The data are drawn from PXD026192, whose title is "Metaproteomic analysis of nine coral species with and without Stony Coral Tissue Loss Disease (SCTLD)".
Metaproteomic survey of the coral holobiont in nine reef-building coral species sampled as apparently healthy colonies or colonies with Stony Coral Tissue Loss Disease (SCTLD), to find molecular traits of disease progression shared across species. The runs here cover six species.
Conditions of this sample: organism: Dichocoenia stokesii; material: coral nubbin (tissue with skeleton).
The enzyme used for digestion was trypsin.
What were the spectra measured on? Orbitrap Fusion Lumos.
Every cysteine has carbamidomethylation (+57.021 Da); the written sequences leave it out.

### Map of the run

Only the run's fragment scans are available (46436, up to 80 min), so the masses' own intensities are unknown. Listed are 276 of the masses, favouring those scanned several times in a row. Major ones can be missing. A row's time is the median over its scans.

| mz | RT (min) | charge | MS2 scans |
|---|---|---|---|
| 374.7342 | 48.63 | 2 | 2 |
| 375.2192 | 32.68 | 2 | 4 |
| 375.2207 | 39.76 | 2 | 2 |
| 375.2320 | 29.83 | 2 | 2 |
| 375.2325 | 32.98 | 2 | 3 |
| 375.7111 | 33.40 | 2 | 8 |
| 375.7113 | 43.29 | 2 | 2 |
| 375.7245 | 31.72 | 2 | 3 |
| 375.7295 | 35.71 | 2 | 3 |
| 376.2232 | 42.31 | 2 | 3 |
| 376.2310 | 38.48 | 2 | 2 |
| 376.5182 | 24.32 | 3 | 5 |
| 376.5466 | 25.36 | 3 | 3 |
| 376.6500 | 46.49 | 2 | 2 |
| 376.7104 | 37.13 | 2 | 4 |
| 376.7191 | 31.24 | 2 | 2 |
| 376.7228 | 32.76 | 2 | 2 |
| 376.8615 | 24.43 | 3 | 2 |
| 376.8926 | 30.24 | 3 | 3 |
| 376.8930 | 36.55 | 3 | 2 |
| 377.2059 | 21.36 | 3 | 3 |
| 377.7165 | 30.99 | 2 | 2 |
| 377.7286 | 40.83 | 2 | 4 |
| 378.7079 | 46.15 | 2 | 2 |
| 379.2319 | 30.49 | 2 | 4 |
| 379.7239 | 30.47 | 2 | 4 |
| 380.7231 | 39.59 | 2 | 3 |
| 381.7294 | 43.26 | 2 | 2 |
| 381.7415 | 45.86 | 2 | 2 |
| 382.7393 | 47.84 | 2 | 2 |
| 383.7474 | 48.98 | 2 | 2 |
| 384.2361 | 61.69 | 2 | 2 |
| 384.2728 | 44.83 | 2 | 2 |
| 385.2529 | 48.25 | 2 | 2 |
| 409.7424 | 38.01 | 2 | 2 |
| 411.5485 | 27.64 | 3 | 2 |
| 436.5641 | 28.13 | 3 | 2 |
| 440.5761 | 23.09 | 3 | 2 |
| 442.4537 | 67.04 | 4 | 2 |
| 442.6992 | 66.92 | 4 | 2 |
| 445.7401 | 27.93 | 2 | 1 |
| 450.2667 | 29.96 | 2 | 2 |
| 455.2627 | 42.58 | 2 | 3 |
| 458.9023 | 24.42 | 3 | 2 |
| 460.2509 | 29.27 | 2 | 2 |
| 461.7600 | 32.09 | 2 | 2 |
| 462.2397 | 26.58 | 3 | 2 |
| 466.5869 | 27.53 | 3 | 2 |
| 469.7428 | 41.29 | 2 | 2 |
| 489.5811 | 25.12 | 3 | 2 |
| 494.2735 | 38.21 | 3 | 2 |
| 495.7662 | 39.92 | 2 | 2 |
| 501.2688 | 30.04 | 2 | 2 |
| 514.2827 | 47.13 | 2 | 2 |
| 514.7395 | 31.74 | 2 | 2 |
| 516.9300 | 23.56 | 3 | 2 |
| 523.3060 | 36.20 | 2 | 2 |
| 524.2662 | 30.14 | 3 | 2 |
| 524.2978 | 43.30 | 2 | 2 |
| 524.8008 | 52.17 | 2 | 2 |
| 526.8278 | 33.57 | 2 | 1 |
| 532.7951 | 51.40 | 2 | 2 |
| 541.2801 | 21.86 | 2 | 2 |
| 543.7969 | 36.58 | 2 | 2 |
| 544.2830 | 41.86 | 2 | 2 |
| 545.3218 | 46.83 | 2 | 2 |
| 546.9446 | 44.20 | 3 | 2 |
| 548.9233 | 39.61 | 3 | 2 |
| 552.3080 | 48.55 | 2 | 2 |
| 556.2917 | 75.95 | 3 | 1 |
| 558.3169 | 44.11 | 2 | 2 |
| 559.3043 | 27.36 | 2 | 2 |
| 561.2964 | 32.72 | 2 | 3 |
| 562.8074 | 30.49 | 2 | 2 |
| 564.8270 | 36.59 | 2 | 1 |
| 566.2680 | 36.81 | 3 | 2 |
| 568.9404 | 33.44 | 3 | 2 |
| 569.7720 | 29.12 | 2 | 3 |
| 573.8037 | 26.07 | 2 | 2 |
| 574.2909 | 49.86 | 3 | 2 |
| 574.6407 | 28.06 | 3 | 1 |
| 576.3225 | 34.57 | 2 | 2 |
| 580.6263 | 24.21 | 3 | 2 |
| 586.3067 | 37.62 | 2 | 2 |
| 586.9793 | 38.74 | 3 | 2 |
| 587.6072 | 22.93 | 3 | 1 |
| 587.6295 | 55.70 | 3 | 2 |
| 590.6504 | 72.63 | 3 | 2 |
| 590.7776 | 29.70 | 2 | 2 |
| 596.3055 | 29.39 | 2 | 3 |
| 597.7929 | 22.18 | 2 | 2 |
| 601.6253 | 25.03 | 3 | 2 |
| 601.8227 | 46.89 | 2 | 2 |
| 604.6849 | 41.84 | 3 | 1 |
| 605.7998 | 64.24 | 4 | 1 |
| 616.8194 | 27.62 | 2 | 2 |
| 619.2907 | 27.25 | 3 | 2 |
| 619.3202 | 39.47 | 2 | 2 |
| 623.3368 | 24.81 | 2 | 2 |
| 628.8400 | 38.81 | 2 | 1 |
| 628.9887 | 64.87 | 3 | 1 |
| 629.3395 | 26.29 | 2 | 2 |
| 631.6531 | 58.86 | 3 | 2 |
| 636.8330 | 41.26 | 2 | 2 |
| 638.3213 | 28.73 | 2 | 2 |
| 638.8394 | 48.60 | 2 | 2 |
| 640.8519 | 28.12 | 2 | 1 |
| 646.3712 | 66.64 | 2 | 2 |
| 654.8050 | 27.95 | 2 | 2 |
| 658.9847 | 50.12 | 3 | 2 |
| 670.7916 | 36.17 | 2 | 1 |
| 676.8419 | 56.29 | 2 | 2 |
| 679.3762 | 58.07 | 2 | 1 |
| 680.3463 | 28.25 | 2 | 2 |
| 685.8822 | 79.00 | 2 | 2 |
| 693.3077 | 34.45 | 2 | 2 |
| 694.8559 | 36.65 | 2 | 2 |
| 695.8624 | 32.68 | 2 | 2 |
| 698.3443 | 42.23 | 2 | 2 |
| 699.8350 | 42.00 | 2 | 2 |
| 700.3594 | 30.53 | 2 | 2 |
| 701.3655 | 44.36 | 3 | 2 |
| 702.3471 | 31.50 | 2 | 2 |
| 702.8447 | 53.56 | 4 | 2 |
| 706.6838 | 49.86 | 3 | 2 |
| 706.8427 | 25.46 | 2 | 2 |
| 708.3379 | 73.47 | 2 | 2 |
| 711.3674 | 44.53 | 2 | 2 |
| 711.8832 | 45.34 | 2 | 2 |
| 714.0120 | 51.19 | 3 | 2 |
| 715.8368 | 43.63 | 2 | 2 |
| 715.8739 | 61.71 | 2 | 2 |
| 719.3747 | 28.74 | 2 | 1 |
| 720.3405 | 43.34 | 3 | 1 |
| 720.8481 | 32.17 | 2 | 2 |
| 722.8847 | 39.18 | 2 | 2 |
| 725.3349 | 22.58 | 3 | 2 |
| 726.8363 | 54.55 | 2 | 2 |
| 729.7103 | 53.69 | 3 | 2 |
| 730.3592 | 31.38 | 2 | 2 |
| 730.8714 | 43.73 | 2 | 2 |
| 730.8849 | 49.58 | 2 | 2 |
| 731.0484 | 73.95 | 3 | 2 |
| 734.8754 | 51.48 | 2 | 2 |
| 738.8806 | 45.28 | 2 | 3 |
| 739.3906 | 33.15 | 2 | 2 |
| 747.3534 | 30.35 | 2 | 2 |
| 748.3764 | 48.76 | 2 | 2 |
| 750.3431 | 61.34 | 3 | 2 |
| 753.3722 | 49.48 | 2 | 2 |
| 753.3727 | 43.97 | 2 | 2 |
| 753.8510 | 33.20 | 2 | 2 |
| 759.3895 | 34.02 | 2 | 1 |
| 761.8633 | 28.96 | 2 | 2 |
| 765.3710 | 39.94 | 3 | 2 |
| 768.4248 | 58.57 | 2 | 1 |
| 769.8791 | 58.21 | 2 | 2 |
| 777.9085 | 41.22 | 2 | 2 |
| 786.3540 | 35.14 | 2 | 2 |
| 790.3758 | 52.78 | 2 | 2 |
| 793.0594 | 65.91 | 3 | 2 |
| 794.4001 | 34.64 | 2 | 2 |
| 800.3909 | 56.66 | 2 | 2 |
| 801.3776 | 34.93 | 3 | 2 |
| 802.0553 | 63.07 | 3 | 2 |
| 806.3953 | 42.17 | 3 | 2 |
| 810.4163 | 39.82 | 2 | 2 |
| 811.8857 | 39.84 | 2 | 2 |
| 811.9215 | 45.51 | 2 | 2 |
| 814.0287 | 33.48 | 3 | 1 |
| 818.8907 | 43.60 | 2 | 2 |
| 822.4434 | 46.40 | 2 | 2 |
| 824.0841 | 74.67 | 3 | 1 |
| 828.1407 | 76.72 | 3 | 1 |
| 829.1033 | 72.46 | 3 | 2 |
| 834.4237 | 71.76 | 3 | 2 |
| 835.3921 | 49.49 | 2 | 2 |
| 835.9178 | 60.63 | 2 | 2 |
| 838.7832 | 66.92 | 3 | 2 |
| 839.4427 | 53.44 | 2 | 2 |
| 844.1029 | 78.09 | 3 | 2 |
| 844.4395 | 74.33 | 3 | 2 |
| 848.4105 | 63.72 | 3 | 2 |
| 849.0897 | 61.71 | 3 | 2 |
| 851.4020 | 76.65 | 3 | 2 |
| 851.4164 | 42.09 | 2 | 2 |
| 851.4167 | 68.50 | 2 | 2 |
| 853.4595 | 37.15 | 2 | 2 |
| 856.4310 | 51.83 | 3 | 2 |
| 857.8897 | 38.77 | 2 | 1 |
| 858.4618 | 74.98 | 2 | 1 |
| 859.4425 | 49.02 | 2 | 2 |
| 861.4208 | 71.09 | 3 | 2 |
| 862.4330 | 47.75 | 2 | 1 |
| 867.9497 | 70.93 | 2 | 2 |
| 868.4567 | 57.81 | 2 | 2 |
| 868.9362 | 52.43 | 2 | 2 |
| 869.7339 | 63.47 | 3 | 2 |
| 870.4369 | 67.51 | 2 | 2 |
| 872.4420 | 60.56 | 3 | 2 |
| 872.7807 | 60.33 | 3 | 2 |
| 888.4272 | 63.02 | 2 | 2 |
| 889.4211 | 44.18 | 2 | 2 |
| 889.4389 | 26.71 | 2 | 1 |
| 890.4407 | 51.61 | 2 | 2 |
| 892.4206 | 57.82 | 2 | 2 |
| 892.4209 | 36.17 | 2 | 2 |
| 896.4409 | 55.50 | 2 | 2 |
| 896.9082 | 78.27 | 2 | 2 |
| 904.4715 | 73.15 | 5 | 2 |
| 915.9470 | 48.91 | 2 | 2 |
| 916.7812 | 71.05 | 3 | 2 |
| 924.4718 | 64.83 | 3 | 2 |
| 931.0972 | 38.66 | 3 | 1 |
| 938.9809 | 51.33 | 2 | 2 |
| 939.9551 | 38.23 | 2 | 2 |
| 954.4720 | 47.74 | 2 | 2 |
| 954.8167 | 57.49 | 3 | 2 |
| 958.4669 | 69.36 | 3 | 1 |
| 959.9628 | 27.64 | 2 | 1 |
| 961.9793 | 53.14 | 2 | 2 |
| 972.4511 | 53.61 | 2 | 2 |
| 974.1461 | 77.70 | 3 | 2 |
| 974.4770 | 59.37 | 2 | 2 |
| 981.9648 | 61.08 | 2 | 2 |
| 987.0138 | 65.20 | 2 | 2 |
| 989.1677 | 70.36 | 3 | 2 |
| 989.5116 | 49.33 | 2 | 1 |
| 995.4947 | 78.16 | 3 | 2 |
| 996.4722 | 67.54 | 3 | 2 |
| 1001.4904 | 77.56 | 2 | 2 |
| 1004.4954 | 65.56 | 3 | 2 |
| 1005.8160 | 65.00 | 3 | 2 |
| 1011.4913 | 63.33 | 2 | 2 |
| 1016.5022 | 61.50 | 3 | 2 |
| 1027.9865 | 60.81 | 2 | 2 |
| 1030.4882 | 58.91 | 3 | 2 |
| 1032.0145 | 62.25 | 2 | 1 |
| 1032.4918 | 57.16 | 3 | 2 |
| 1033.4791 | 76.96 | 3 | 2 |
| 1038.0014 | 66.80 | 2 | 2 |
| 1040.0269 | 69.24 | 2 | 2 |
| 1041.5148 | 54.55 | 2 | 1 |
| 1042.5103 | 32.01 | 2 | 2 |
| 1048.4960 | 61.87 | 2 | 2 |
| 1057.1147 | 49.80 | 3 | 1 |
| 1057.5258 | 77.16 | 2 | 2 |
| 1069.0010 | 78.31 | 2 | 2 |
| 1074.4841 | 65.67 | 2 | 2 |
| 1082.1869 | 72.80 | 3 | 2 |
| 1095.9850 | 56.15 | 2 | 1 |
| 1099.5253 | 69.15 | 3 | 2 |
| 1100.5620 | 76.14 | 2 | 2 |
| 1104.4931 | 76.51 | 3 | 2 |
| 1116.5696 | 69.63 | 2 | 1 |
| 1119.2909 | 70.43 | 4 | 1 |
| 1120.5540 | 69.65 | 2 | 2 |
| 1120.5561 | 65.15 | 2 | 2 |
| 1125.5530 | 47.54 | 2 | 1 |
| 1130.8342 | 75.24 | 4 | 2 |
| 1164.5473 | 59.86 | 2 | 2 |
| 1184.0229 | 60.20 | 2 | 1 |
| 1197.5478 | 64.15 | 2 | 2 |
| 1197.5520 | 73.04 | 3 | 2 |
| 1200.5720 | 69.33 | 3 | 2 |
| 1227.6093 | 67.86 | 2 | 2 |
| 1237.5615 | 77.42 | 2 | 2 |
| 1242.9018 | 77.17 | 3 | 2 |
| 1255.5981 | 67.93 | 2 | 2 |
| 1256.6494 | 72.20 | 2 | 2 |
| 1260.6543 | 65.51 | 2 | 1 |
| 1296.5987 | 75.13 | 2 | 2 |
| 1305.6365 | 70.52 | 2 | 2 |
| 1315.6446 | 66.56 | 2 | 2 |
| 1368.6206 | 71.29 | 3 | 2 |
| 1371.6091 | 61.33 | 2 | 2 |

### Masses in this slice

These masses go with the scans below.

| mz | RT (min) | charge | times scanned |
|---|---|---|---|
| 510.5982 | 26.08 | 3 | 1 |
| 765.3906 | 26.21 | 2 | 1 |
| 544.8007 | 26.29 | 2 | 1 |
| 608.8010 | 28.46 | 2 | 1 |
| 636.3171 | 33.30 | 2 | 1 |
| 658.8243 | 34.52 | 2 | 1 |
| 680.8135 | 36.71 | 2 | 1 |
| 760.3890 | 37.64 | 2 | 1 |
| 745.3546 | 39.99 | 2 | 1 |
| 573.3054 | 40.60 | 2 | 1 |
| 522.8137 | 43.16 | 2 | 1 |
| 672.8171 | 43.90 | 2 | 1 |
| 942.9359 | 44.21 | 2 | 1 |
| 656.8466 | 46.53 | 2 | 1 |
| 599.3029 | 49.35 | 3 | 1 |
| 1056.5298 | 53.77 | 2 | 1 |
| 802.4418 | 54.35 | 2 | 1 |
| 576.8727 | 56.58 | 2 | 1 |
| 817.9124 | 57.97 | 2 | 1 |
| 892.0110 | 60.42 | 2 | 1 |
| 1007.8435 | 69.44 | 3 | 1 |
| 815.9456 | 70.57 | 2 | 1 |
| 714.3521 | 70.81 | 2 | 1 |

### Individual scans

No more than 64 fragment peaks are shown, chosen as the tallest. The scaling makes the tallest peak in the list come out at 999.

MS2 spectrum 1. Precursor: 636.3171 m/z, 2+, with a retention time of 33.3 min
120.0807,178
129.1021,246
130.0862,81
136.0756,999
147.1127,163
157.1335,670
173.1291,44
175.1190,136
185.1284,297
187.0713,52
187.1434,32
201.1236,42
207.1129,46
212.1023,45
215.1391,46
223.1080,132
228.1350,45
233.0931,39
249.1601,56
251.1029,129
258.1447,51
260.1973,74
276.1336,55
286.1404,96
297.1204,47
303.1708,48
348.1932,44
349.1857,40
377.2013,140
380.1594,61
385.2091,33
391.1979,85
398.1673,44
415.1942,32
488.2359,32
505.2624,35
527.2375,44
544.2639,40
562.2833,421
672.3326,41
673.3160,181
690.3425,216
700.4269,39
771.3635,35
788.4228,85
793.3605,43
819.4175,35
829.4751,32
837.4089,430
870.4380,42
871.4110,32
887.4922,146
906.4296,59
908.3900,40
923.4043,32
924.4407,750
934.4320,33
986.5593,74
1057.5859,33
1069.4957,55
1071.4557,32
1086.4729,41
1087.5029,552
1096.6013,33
Rank 1: ALYSFQGQTEK 0.99
Peak labels:
147.1127,y1
377.2013,y3
505.2624,y4
562.2833,y5
690.3425,y6
837.4089,y7
924.4407,y8
1087.5029,y9
185.1284,b2
348.1932,b3
129.1021,y1-H2O
130.0862,y1-NH3
258.1447,y2-H2O
488.2359,y4-NH3
672.3326,y6-H2O
673.3160,y6-NH3
906.4296,y8-H2O
1069.4957,y9-H2O
157.1335,a2
223.1080,YS-CO internal
233.0931,YS-H2O internal
251.1029,YS internal
276.1336,FQ internal
415.1942,QGQT internal
120.0807,immonium F
136.0756,immonium Y

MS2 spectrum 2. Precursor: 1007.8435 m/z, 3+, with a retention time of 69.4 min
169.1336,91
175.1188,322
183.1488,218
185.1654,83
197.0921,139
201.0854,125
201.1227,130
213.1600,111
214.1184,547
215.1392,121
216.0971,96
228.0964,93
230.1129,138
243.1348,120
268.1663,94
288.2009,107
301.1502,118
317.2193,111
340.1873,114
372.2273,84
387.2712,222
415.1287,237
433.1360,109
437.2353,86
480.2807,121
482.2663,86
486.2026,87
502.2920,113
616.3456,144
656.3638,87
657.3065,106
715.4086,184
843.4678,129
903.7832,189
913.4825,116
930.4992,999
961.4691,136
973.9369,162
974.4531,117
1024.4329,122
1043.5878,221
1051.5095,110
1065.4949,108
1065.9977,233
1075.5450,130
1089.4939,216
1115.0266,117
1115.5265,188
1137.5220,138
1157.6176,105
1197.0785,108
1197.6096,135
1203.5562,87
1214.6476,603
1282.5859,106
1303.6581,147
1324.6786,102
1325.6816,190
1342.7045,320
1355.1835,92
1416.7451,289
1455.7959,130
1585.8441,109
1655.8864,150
Rank 1: EGMDVYDTLLTQAEIQGNISQVNDVIR 0.90
Peak labels:
175.1188,y1
288.2009,y2
387.2712,y3
502.2920,y4
616.3456,y5
715.4086,y6
843.4678,y7
930.4992,y8
1043.5878,y9
1157.6176,y10
1214.6476,y11
1342.7045,y12
1455.7959,y13
1655.8864,y15
433.1360,b4
1024.4329,b9
1137.5220,b10
243.1348,y4-NH3++
913.4825,y8-NH3
1197.6096,y11-NH3
1324.6786,y12-H2O
1325.6816,y12-NH3
415.1287,b4-H2O
185.1654,VI-CO internal
201.0854,AE internal
201.1227,IS internal
213.1600,VI internal
214.1184,VN internal
215.1392,TL internal
216.0971,SQ internal
230.1129,TQ internal
301.1502,TQA internal

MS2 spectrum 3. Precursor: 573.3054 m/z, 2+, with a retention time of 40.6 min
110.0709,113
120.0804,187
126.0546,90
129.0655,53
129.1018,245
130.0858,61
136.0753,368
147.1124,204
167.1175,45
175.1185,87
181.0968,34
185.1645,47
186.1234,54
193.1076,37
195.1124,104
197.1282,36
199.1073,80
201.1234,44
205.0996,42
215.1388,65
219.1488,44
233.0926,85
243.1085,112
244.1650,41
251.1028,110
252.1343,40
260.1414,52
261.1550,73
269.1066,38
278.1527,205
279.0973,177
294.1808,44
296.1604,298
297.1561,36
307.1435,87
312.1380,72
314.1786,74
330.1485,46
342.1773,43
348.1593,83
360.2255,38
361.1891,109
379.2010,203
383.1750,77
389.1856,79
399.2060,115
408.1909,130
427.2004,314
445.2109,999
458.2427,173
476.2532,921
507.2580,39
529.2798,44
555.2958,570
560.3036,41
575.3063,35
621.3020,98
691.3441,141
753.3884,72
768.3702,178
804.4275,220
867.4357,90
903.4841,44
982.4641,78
Rank 1: GANVIMEAVGGK 0.95
Peak labels:
147.1124,y1
261.1550,y3
360.2255,y4
560.3036,y6
691.3441,y7
804.4275,y8
129.0655,b2
243.1085,b3
342.1773,b4
129.1018,y1-H2O
130.0858,y1-NH3
186.1234,y2-H2O
768.3702,b8-H2O
867.4357,b9-H2O
982.4641,b11-NH3

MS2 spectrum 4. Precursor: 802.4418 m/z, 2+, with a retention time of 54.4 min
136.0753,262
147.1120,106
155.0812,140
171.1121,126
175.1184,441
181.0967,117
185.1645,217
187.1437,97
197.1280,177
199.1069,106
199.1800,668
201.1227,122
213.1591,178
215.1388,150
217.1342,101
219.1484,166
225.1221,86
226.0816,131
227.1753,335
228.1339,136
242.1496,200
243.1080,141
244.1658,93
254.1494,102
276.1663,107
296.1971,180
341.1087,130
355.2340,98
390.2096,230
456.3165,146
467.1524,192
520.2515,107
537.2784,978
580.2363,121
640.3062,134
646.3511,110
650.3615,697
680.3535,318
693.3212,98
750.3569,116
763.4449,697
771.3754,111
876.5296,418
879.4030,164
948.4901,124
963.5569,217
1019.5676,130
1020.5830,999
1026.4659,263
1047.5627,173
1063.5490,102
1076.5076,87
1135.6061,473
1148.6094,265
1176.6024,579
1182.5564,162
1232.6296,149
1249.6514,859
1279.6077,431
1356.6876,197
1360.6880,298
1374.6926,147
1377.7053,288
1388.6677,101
Rank 1: LLQNDGSLLLFNTR 0.99
Peak labels:
175.1184,y1
276.1663,y2
390.2096,y3
537.2784,y4
650.3615,y5
763.4449,y6
876.5296,y7
963.5569,y8
1020.5830,y9
1135.6061,y10
1249.6514,y11
1377.7053,y12
227.1753,b2
355.2340,b3
520.2515,y4-NH3
1232.6296,y11-NH3
1360.6880,y12-NH3
680.3535,y12-H2O++
199.1800,a2
201.1227,SL internal
242.1496,LQ internal
243.1080,QN internal

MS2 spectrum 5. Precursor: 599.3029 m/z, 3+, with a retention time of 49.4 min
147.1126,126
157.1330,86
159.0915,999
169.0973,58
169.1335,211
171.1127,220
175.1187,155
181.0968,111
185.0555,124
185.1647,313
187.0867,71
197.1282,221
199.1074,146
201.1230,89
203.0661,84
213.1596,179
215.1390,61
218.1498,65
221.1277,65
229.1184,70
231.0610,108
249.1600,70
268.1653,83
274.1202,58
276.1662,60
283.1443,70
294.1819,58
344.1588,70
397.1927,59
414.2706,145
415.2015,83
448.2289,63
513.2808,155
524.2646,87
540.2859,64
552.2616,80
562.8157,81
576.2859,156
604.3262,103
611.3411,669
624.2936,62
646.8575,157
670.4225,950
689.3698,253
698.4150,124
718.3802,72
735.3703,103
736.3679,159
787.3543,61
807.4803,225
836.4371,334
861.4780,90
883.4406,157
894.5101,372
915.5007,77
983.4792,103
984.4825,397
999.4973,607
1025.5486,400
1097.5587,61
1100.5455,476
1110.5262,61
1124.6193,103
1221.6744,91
Rank 1: DDWSAPVMSHPLLATR 0.90
Peak labels:
175.1187,y1
276.1662,y2
670.4225,y6
807.4803,y7
894.5101,y8
1025.5486,y9
513.2808,y9++
1124.6193,y10
562.8157,y10++
1221.6744,y11
611.3411,y11++
646.8575,y12++
231.0610,b2
203.0661,a2
169.0973,AP internal
169.1335,PV-CO internal
197.1282,PV internal
268.1653,APV internal
274.1202,WS internal
415.2015,PVMS internal
552.2616,PVMSH internal
159.0915,immonium W

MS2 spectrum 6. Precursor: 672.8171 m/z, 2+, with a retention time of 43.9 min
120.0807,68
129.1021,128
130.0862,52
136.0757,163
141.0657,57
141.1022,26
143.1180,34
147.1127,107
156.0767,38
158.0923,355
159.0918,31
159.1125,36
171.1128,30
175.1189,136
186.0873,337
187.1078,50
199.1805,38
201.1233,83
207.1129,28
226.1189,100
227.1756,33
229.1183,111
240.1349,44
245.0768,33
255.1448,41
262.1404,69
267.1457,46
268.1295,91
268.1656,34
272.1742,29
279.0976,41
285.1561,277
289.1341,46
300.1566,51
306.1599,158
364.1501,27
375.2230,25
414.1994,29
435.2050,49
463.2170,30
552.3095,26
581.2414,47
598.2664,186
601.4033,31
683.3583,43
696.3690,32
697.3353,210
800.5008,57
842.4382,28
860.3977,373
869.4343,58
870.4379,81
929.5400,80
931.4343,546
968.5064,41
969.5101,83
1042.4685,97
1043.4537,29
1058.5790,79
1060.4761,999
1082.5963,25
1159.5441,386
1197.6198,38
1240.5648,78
Rank 1: NAVEAYVYEMR 0.99
Peak labels:
175.1189,y1
306.1599,y2
435.2050,y3
598.2664,y4
697.3353,y5
860.3977,y6
931.4343,y7
1060.4761,y8
1159.5441,y9
186.0873,b2
285.1561,b3
414.1994,b4
289.1341,y2-NH3
581.2414,y4-NH3
1042.4685,y8-H2O
1043.4537,y8-NH3
267.1457,b3-H2O
268.1295,b3-NH3
158.0923,a2
143.1180,AV-CO internal
171.1128,AV internal
201.1233,VE-CO internal
229.1183,VE internal
300.1566,AVE internal
364.1501,EAY internal
463.2170,VEAY internal
136.0757,immonium Y

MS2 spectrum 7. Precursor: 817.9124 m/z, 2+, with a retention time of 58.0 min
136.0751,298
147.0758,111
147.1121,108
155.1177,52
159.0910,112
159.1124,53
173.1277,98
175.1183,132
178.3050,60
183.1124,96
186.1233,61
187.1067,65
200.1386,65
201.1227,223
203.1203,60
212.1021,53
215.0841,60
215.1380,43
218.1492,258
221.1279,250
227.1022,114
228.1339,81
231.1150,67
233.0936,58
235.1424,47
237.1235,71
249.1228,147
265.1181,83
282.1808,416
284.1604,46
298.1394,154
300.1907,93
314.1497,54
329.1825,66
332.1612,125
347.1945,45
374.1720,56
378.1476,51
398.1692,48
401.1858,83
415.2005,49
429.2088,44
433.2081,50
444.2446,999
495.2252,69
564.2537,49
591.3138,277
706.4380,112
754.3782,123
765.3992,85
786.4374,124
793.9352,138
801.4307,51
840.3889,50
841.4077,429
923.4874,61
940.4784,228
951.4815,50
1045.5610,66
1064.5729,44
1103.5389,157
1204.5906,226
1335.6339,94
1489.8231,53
Rank 1: LSVMTYVSYFPEAK 0.99
Peak labels:
147.1121,y1
218.1492,y2
347.1945,y3
444.2446,y4
591.3138,y5
754.3782,y6
841.4077,y7
940.4784,y8
1103.5389,y9
1204.5906,y10
1335.6339,y11
201.1227,b2
300.1907,b3
200.1386,y2-H2O
329.1825,y3-H2O
183.1124,b2-H2O
282.1808,b3-H2O
173.1277,a2
159.1124,SV-CO internal
187.1067,SV internal
203.1203,VM-CO internal
215.0841,MT-H2O internal
227.1022,PE internal
231.1150,VM internal
233.0936,MT internal
237.1235,TY-CO internal
265.1181,TY internal
298.1394,PEA internal
332.1612,VMT internal
374.1720,FPE internal
398.1692,SYF internal
495.2252,VMTY internal
136.0751,immonium Y

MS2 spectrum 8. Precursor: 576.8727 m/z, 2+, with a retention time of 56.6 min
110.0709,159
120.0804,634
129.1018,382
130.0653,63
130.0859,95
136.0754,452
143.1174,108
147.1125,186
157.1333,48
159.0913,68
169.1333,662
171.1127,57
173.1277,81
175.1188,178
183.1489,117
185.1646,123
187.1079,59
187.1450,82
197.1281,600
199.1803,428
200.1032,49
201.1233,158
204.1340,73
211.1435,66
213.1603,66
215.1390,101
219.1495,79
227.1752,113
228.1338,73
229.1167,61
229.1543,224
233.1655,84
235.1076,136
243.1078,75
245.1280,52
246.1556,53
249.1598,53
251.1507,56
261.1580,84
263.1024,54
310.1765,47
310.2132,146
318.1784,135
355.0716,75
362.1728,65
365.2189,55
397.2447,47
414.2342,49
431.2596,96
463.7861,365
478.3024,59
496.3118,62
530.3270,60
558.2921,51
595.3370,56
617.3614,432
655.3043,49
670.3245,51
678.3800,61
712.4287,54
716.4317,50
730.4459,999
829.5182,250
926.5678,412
Rank 1: LLPVLSVLNGK 0.99
Peak labels:
147.1125,y1
204.1340,y2
318.1784,y3
431.2596,y4
530.3270,y5
617.3614,y6
730.4459,y7
829.5182,y8
926.5678,y9
463.7861,y9++
227.1752,b2
129.1018,y1-H2O
130.0859,y1-NH3
187.1079,y2-NH3
414.2342,y4-NH3
712.4287,y7-H2O
199.1803,a2
310.2132,LPV internal
397.2447,PVLS internal
496.3118,PVLSV internal

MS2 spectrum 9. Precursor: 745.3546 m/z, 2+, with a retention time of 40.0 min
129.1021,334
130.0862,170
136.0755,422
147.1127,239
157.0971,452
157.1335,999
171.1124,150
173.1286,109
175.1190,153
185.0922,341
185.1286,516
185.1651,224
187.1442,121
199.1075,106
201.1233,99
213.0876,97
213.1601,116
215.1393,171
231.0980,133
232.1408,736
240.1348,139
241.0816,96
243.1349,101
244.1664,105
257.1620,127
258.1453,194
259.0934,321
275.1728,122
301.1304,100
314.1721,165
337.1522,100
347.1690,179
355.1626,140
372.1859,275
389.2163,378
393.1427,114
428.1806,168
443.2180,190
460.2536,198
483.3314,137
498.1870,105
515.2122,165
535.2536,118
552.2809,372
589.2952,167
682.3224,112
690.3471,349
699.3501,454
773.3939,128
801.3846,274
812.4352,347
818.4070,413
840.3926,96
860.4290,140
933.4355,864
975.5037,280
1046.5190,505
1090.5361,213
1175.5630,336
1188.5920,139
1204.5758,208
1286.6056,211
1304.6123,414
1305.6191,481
Rank 1: SPTNDYLFYNQK 0.99
Peak labels:
147.1127,y1
275.1728,y2
389.2163,y3
552.2809,y4
699.3501,y5
812.4352,y6
975.5037,y7
1090.5361,y8
1204.5758,y9
1305.6191,y10
185.0922,b2
515.2122,b5
129.1021,y1-H2O
130.0862,y1-NH3
257.1620,y2-H2O
372.1859,y3-NH3
535.2536,y4-NH3
682.3224,y5-NH3
498.1870,b5-NH3
157.0971,a2
258.1453,a3
393.1427,NDY internal
428.1806,PTND internal
136.0755,immonium Y

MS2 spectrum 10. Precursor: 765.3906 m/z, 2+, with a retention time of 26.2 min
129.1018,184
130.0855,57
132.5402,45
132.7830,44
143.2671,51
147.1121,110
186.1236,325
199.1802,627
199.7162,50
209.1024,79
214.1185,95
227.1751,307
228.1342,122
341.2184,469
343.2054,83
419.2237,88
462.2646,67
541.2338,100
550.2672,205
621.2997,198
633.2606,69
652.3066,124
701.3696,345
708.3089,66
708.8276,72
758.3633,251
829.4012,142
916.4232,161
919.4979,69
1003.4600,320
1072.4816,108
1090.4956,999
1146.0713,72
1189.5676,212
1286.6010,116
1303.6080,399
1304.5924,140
Rank 1: IINVSSSAHAMGSQK 0.99
Peak labels:
147.1121,y1
419.2237,y4
550.2672,y5
621.2997,y6
758.3633,y7
829.4012,y8
916.4232,y9
1003.4600,y10
1090.4956,y11
1189.5676,y12
1303.6080,y13
652.3066,y13++
227.1751,b2
341.2184,b3
129.1018,y1-H2O
130.0855,y1-NH3
1072.4816,y11-H2O
1286.6010,y13-NH3
199.1802,a2
186.1236,NV-CO internal
209.1024,AH internal
214.1185,NV internal
228.1342,IN internal

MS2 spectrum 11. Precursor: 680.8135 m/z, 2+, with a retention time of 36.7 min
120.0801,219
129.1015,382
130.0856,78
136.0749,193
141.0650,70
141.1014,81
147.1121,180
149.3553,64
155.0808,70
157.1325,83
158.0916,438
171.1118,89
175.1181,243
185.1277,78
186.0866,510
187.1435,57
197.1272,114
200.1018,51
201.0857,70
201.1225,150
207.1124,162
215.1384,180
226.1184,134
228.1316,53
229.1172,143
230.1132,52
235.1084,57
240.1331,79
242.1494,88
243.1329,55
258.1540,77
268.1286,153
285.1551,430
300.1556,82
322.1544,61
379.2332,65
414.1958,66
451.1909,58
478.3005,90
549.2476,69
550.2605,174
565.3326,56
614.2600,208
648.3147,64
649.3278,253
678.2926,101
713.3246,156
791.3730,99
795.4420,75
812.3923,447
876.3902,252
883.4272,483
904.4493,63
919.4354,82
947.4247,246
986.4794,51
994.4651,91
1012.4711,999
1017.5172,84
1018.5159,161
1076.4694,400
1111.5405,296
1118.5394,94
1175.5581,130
Relative to scan 6, this peptide measures about 15.99 Da heavier. Shared peaks include scan 6's b2, b3, b4 and y1. Moved by the same mass: that scan's y2 to 322.1544, y3 to 451.1909, y4 to 614.2600, y5 to 713.3246, y6 to 876.3902.
Rank 1: NAVEAYVYEM[Oxidation]R 0.99
Peak labels:
175.1181,y1
322.1544,y2
451.1909,y3
614.2600,y4
713.3246,y5
876.3902,y6
947.4247,y7
1076.4694,y8
186.0866,b2
285.1551,b3
414.1958,b4
258.1540,y2-CH4SO
550.2605,y4-CH4SO
649.3278,y5-CH4SO
812.3923,y6-CH4SO
883.4272,y7-CH4SO
1012.4711,y8-CH4SO
1111.5405,y9-CH4SO
268.1286,b3-NH3
158.0916,a2
300.1556,AVE internal
136.0749,immonium Y

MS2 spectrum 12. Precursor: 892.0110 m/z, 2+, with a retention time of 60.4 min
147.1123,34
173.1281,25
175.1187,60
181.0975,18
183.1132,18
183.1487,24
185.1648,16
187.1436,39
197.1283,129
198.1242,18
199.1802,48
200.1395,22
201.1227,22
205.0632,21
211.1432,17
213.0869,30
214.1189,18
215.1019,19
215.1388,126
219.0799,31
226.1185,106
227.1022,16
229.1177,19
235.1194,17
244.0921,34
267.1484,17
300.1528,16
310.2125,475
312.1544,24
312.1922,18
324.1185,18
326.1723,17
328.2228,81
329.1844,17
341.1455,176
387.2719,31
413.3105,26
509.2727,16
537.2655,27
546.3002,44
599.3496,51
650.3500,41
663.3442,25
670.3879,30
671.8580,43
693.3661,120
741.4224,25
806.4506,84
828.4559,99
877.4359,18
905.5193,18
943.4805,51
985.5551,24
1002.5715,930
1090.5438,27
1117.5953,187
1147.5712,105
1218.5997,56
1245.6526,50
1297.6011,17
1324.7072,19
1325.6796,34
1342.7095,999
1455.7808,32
Rank 1: none found

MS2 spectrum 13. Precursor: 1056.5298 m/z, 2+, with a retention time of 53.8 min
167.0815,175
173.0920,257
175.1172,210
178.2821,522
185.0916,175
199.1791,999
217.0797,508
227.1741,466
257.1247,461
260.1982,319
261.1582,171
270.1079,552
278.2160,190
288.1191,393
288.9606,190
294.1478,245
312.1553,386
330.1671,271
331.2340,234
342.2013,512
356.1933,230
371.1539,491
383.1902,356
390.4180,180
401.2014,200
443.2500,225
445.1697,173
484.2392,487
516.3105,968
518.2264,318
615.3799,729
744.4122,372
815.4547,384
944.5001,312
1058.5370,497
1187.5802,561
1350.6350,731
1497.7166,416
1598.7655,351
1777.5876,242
Rank 1: LIDTATFYENEAEVGQAIK 0.99
Peak labels:
260.1982,y2
331.2340,y3
516.3105,y5
615.3799,y6
744.4122,y7
815.4547,y8
944.5001,y9
1058.5370,y10
1187.5802,y11
1350.6350,y12
1497.7166,y13
1598.7655,y14
227.1741,b2
342.2013,b3
443.2500,b4
199.1791,a2
173.0920,TA internal
217.0797,DT internal
257.1247,GQA internal
270.1079,DTA-H2O internal
288.1191,DTA internal
312.1553,IDT-H2O internal
330.1671,IDT internal
356.1933,VGQA internal
401.2014,IDTA internal

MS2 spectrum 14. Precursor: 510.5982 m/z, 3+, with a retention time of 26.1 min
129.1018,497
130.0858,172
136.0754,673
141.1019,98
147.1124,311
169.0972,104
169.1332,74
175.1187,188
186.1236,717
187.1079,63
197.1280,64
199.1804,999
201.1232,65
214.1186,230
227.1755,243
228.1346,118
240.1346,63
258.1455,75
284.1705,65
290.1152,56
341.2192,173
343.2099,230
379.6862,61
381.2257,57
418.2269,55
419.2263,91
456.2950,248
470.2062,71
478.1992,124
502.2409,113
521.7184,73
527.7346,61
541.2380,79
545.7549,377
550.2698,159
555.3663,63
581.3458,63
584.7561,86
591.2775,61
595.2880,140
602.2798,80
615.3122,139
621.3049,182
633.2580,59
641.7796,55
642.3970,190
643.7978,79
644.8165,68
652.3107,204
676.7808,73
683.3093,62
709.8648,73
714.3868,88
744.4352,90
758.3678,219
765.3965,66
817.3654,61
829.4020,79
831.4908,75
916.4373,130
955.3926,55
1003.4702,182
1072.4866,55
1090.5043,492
The same neutral mass as scan 10, at another charge and at about the same time. Recurring here: that scan's y5, y6, y7, y8, y9, y10, y11 and y13++.
Rank 1: IINVSSSAHAMGSQK 0.99
Peak labels:
147.1124,y1
419.2263,y4
550.2698,y5
621.3049,y6
758.3678,y7
379.6862,y7++
829.4020,y8
916.4373,y9
1003.4702,y10
502.2409,y10++
1090.5043,y11
545.7549,y11++
595.2880,y12++
652.3107,y13++
227.1755,b2
341.2192,b3
129.1018,y1-H2O
130.0858,y1-NH3
258.1455,y2-NH3
1072.4866,y11-H2O
643.7978,y13-NH3++
199.1804,a2
765.3965,prec++
169.0972,VS-H2O internal
186.1236,NV-CO internal
187.1079,VS internal
214.1186,NV internal
228.1346,IN internal

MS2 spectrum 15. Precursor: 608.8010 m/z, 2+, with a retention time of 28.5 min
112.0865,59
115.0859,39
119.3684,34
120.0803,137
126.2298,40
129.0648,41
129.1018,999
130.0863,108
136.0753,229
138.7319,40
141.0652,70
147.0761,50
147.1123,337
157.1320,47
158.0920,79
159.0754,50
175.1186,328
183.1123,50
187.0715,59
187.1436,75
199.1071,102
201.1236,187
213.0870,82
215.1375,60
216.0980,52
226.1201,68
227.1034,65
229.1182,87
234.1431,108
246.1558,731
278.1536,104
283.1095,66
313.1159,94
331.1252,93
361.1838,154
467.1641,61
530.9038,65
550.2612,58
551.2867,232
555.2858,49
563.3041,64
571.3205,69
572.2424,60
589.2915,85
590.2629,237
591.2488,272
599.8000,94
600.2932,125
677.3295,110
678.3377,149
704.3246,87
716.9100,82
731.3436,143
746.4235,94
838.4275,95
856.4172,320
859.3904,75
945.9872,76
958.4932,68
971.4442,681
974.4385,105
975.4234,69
Rank 1: DIQRDLDDAR 0.95
Peak labels:
175.1186,y1
246.1558,y2
361.1838,y3
589.2915,y5
704.3246,y6
551.2867,y9++
229.1182,b2
856.4172,b7
971.4442,b8
158.0920,y1-NH3
201.1236,a2
599.8000,prec-H2O++
600.2932,prec-NH3++
112.0865,immonium R-NH3

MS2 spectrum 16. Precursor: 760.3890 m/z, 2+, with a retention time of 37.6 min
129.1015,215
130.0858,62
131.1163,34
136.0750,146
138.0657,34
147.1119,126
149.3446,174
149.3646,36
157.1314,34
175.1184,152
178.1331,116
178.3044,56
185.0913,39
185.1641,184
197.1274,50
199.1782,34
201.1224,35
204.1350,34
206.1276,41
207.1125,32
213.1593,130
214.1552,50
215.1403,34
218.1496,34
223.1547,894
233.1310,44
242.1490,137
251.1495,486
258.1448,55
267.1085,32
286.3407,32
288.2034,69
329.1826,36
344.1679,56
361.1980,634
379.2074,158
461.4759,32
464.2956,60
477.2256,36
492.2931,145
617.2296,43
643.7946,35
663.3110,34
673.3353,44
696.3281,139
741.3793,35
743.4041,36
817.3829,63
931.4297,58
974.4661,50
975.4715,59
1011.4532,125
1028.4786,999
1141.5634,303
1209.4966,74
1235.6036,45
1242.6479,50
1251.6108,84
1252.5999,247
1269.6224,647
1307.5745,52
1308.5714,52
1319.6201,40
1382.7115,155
Rank 1: HIQLPNGSFSYTR 0.99
Peak labels:
175.1184,y1
673.3353,y5
817.3829,y7
931.4297,y8
1028.4786,y9
1141.5634,y10
1269.6224,y11
1382.7115,y12
251.1495,b2
379.2074,b3
492.2931,b4
1011.4532,y9-NH3
1251.6108,y11-H2O
1252.5999,y11-NH3
361.1980,b3-H2O
223.1547,a2
464.2956,a4
214.1552,IQ-CO internal
242.1490,IQ internal
136.0750,immonium Y

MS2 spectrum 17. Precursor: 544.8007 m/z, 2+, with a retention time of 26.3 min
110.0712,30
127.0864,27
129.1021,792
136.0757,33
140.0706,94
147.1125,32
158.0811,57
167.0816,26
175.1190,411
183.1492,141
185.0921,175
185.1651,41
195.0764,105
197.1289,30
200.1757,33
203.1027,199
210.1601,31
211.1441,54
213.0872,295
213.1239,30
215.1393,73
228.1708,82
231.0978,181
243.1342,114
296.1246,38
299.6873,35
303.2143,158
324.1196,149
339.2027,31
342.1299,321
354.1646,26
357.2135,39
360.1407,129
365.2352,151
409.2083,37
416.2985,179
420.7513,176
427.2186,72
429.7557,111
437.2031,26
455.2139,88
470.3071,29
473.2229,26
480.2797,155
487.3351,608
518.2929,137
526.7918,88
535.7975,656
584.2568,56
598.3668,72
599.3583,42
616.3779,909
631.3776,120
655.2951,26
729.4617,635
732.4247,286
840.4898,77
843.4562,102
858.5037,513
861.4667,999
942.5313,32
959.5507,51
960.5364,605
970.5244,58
Rank 1: ETELEALKR 0.99
Peak labels:
175.1190,y1
303.2143,y2
416.2985,y3
487.3351,y4
616.3779,y5
729.4617,y6
365.2352,y6++
858.5037,y7
429.7557,y7++
959.5507,y8
480.2797,y8++
231.0978,b2
360.1407,b3
473.2229,b4
470.3071,y4-NH3
598.3668,y5-H2O
299.6873,y5-H2O++
840.4898,y7-H2O
420.7513,y7-H2O++
942.5313,y8-NH3
213.0872,b2-H2O
342.1299,b3-H2O
455.2139,b4-H2O
584.2568,b5-H2O
655.2951,b6-H2O
203.1027,a2
535.7975,prec-H2O++
215.1393,EL-CO internal
243.1342,EL internal
Probably co-isolated: KVETLTLER, 2+, precursor 544.82. Ions: b2 228.1708, b3 357.2135, y4 518.2929, y5 631.3776, y6 732.4247, y7 861.4667, y8 960.5364

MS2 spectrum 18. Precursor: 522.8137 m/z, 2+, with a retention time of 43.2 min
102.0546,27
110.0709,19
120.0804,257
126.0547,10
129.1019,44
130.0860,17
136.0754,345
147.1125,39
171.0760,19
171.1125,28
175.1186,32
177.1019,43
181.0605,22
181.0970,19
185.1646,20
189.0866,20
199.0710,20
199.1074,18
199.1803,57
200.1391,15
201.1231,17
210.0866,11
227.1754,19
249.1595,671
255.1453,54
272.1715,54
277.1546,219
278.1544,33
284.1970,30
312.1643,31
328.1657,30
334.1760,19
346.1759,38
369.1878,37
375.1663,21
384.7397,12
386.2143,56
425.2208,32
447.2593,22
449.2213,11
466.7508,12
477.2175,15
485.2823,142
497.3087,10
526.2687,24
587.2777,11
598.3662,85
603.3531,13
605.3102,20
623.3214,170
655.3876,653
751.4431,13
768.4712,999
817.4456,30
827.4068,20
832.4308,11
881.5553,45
Rank 1: YIIGLVNPR 0.99
Peak labels:
175.1186,y1
272.1715,y2
386.2143,y3
485.2823,y4
598.3662,y5
655.3876,y6
768.4712,y7
384.7397,y7++
881.5553,y8
277.1546,b2
447.2593,b4
255.1453,y2-NH3
369.1878,y3-NH3
751.4431,y7-NH3
249.1595,a2
171.1125,IG internal
199.1803,II-CO internal
227.1754,II internal
284.1970,IIG internal
136.0754,immonium Y

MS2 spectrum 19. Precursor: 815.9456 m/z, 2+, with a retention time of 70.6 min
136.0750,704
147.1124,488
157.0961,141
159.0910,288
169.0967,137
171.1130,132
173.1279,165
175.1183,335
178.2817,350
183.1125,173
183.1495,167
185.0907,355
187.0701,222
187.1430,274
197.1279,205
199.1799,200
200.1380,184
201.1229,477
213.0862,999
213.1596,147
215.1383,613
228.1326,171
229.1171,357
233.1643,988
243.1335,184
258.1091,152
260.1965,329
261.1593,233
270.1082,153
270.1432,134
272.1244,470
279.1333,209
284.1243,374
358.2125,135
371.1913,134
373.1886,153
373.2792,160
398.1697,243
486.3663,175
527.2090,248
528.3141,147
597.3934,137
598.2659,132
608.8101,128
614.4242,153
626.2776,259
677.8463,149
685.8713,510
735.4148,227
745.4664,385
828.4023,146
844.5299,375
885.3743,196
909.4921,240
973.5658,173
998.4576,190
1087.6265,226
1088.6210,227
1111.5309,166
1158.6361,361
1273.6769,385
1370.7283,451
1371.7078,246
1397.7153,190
Rank 1: no peptide assigned

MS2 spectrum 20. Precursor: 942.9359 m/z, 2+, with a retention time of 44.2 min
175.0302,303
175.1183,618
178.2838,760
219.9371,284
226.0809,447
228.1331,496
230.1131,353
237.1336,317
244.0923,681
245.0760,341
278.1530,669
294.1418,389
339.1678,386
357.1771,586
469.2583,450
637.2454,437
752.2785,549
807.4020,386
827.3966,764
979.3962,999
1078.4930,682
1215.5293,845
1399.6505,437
Rank 1: ENLEALHVNLDEDDMK 0.99
Peak labels:
278.1530,y2
637.2454,y5
752.2785,y6
979.3962,y8
1215.5293,y10
1399.6505,y12
244.0923,b2
357.1771,b3
807.4020,b7
226.0809,b2-H2O
339.1678,b3-H2O
228.1331,NL internal
237.1336,HV internal
245.0760,DE internal

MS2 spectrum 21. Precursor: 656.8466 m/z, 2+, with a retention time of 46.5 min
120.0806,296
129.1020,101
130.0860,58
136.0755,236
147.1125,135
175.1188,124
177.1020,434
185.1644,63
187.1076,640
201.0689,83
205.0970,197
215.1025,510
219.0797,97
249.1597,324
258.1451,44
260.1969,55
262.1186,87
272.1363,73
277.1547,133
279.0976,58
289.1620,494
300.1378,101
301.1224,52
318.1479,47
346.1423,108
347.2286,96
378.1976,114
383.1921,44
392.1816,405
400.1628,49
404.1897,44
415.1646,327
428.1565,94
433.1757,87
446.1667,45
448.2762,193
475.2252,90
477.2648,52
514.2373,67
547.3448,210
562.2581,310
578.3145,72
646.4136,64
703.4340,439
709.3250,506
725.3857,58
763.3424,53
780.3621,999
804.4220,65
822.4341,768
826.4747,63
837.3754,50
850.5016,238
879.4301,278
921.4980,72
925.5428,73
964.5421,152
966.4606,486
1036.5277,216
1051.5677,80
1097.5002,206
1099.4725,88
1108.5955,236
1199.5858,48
Rank 1: GFGSNFGVVTSLK 0.99
Peak labels:
147.1125,y1
260.1969,y2
347.2286,y3
448.2762,y4
547.3448,y5
646.4136,y6
703.4340,y7
850.5016,y8
964.5421,y9
1051.5677,y10
1108.5955,y11
205.0970,b2
262.1186,b3
966.4606,b10
129.1020,y1-H2O
130.0860,y1-NH3
446.1667,b5-NH3
177.1020,a2
120.0806,immonium F

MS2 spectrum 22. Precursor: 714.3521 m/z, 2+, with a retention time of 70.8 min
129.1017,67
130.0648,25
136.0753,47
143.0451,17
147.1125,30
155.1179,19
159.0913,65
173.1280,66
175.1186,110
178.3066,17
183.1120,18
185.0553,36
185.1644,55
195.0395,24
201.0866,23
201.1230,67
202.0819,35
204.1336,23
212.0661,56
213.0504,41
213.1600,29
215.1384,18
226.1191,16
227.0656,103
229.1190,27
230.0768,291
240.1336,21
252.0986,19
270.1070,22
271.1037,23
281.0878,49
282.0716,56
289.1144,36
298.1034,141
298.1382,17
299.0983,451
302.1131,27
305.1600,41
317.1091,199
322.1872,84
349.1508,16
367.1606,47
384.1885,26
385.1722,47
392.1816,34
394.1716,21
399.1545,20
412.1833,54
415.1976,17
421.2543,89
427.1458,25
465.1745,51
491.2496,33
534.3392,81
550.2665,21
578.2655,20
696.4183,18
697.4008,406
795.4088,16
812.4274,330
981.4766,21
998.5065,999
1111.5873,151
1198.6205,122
Rank 1: NDSIWDYLVFR 0.99
Peak labels:
175.1186,y1
322.1872,y2
421.2543,y3
534.3392,y4
697.4008,y5
812.4274,y6
998.5065,y7
1111.5873,y8
1198.6205,y9
230.0768,b2
317.1091,b3
305.1600,y2-NH3
795.4088,y6-NH3
981.4766,y7-NH3
212.0661,b2-H2O
213.0504,b2-NH3
299.0983,b3-H2O
412.1833,b4-H2O
202.0819,a2
289.1144,a3
173.1280,SI-CO internal
183.1120,SI-H2O internal
185.1644,LV-CO internal
201.1230,SI internal
213.1600,LV internal
302.1131,WD internal
392.1816,DYL internal
415.1976,IWD internal
465.1745,WDY internal
491.2496,DYLV internal
136.0753,immonium Y
159.0913,immonium W

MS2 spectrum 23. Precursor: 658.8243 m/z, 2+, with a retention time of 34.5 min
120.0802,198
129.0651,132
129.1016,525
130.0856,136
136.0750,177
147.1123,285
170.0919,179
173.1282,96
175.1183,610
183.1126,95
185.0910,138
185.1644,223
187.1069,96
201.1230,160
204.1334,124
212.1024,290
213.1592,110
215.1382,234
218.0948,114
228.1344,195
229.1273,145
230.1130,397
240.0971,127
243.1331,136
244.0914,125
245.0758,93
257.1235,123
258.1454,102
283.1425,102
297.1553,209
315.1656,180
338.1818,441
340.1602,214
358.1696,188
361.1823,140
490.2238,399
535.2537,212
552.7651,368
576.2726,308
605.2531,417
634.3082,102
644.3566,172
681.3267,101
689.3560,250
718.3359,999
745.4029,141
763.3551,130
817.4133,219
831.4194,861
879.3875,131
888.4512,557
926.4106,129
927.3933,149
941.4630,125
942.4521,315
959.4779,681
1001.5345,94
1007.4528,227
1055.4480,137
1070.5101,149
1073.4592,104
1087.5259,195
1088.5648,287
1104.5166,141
Rank 1: GATQQILDEADR 0.99
Peak labels:
175.1183,y1
361.1823,y3
490.2238,y4
605.2531,y5
718.3359,y6
831.4194,y7
959.4779,y8
1087.5259,y9
129.0651,b2
230.1130,b3
358.1696,b4
941.4630,y8-H2O
942.4521,y8-NH3
1070.5101,y9-NH3
212.1024,b3-H2O
340.1602,b4-H2O
229.1273,QQ-CO internal
245.0758,DE internal
257.1235,QQ internal

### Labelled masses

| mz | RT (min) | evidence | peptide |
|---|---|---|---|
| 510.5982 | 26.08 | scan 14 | IINVSSSAHAMGSQK |
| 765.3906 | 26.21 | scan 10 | IINVSSSAHAMGSQK |
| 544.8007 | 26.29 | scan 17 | ETELEALKR |
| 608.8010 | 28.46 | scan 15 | DIQRDLDDAR |
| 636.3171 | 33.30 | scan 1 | ALYSFQGQTEK |
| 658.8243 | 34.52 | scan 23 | GATQQILDEADR |
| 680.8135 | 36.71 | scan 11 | NAVEAYVYEM[Oxidation]R |
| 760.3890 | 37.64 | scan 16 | HIQLPNGSFSYTR |
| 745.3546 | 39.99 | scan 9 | SPTNDYLFYNQK |
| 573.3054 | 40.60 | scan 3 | GANVIMEAVGGK |
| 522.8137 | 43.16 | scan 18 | YIIGLVNPR |
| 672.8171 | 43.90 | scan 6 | NAVEAYVYEMR |
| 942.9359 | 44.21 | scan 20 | ENLEALHVNLDEDDMK |
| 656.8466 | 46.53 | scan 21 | GFGSNFGVVTSLK |
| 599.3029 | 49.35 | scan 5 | DDWSAPVMSHPLLATR |
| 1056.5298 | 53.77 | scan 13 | LIDTATFYENEAEVGQAIK |
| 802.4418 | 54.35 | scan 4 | LLQNDGSLLLFNTR |
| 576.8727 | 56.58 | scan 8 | LLPVLSVLNGK |
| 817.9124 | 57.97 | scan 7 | LSVMTYVSYFPEAK |
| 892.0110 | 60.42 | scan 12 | unassigned |
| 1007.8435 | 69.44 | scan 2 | EGMDVYDTLLTQAEIQGNISQVNDVIR |
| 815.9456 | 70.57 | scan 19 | unassigned |
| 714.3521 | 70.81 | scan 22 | NDSIWDYLVFR |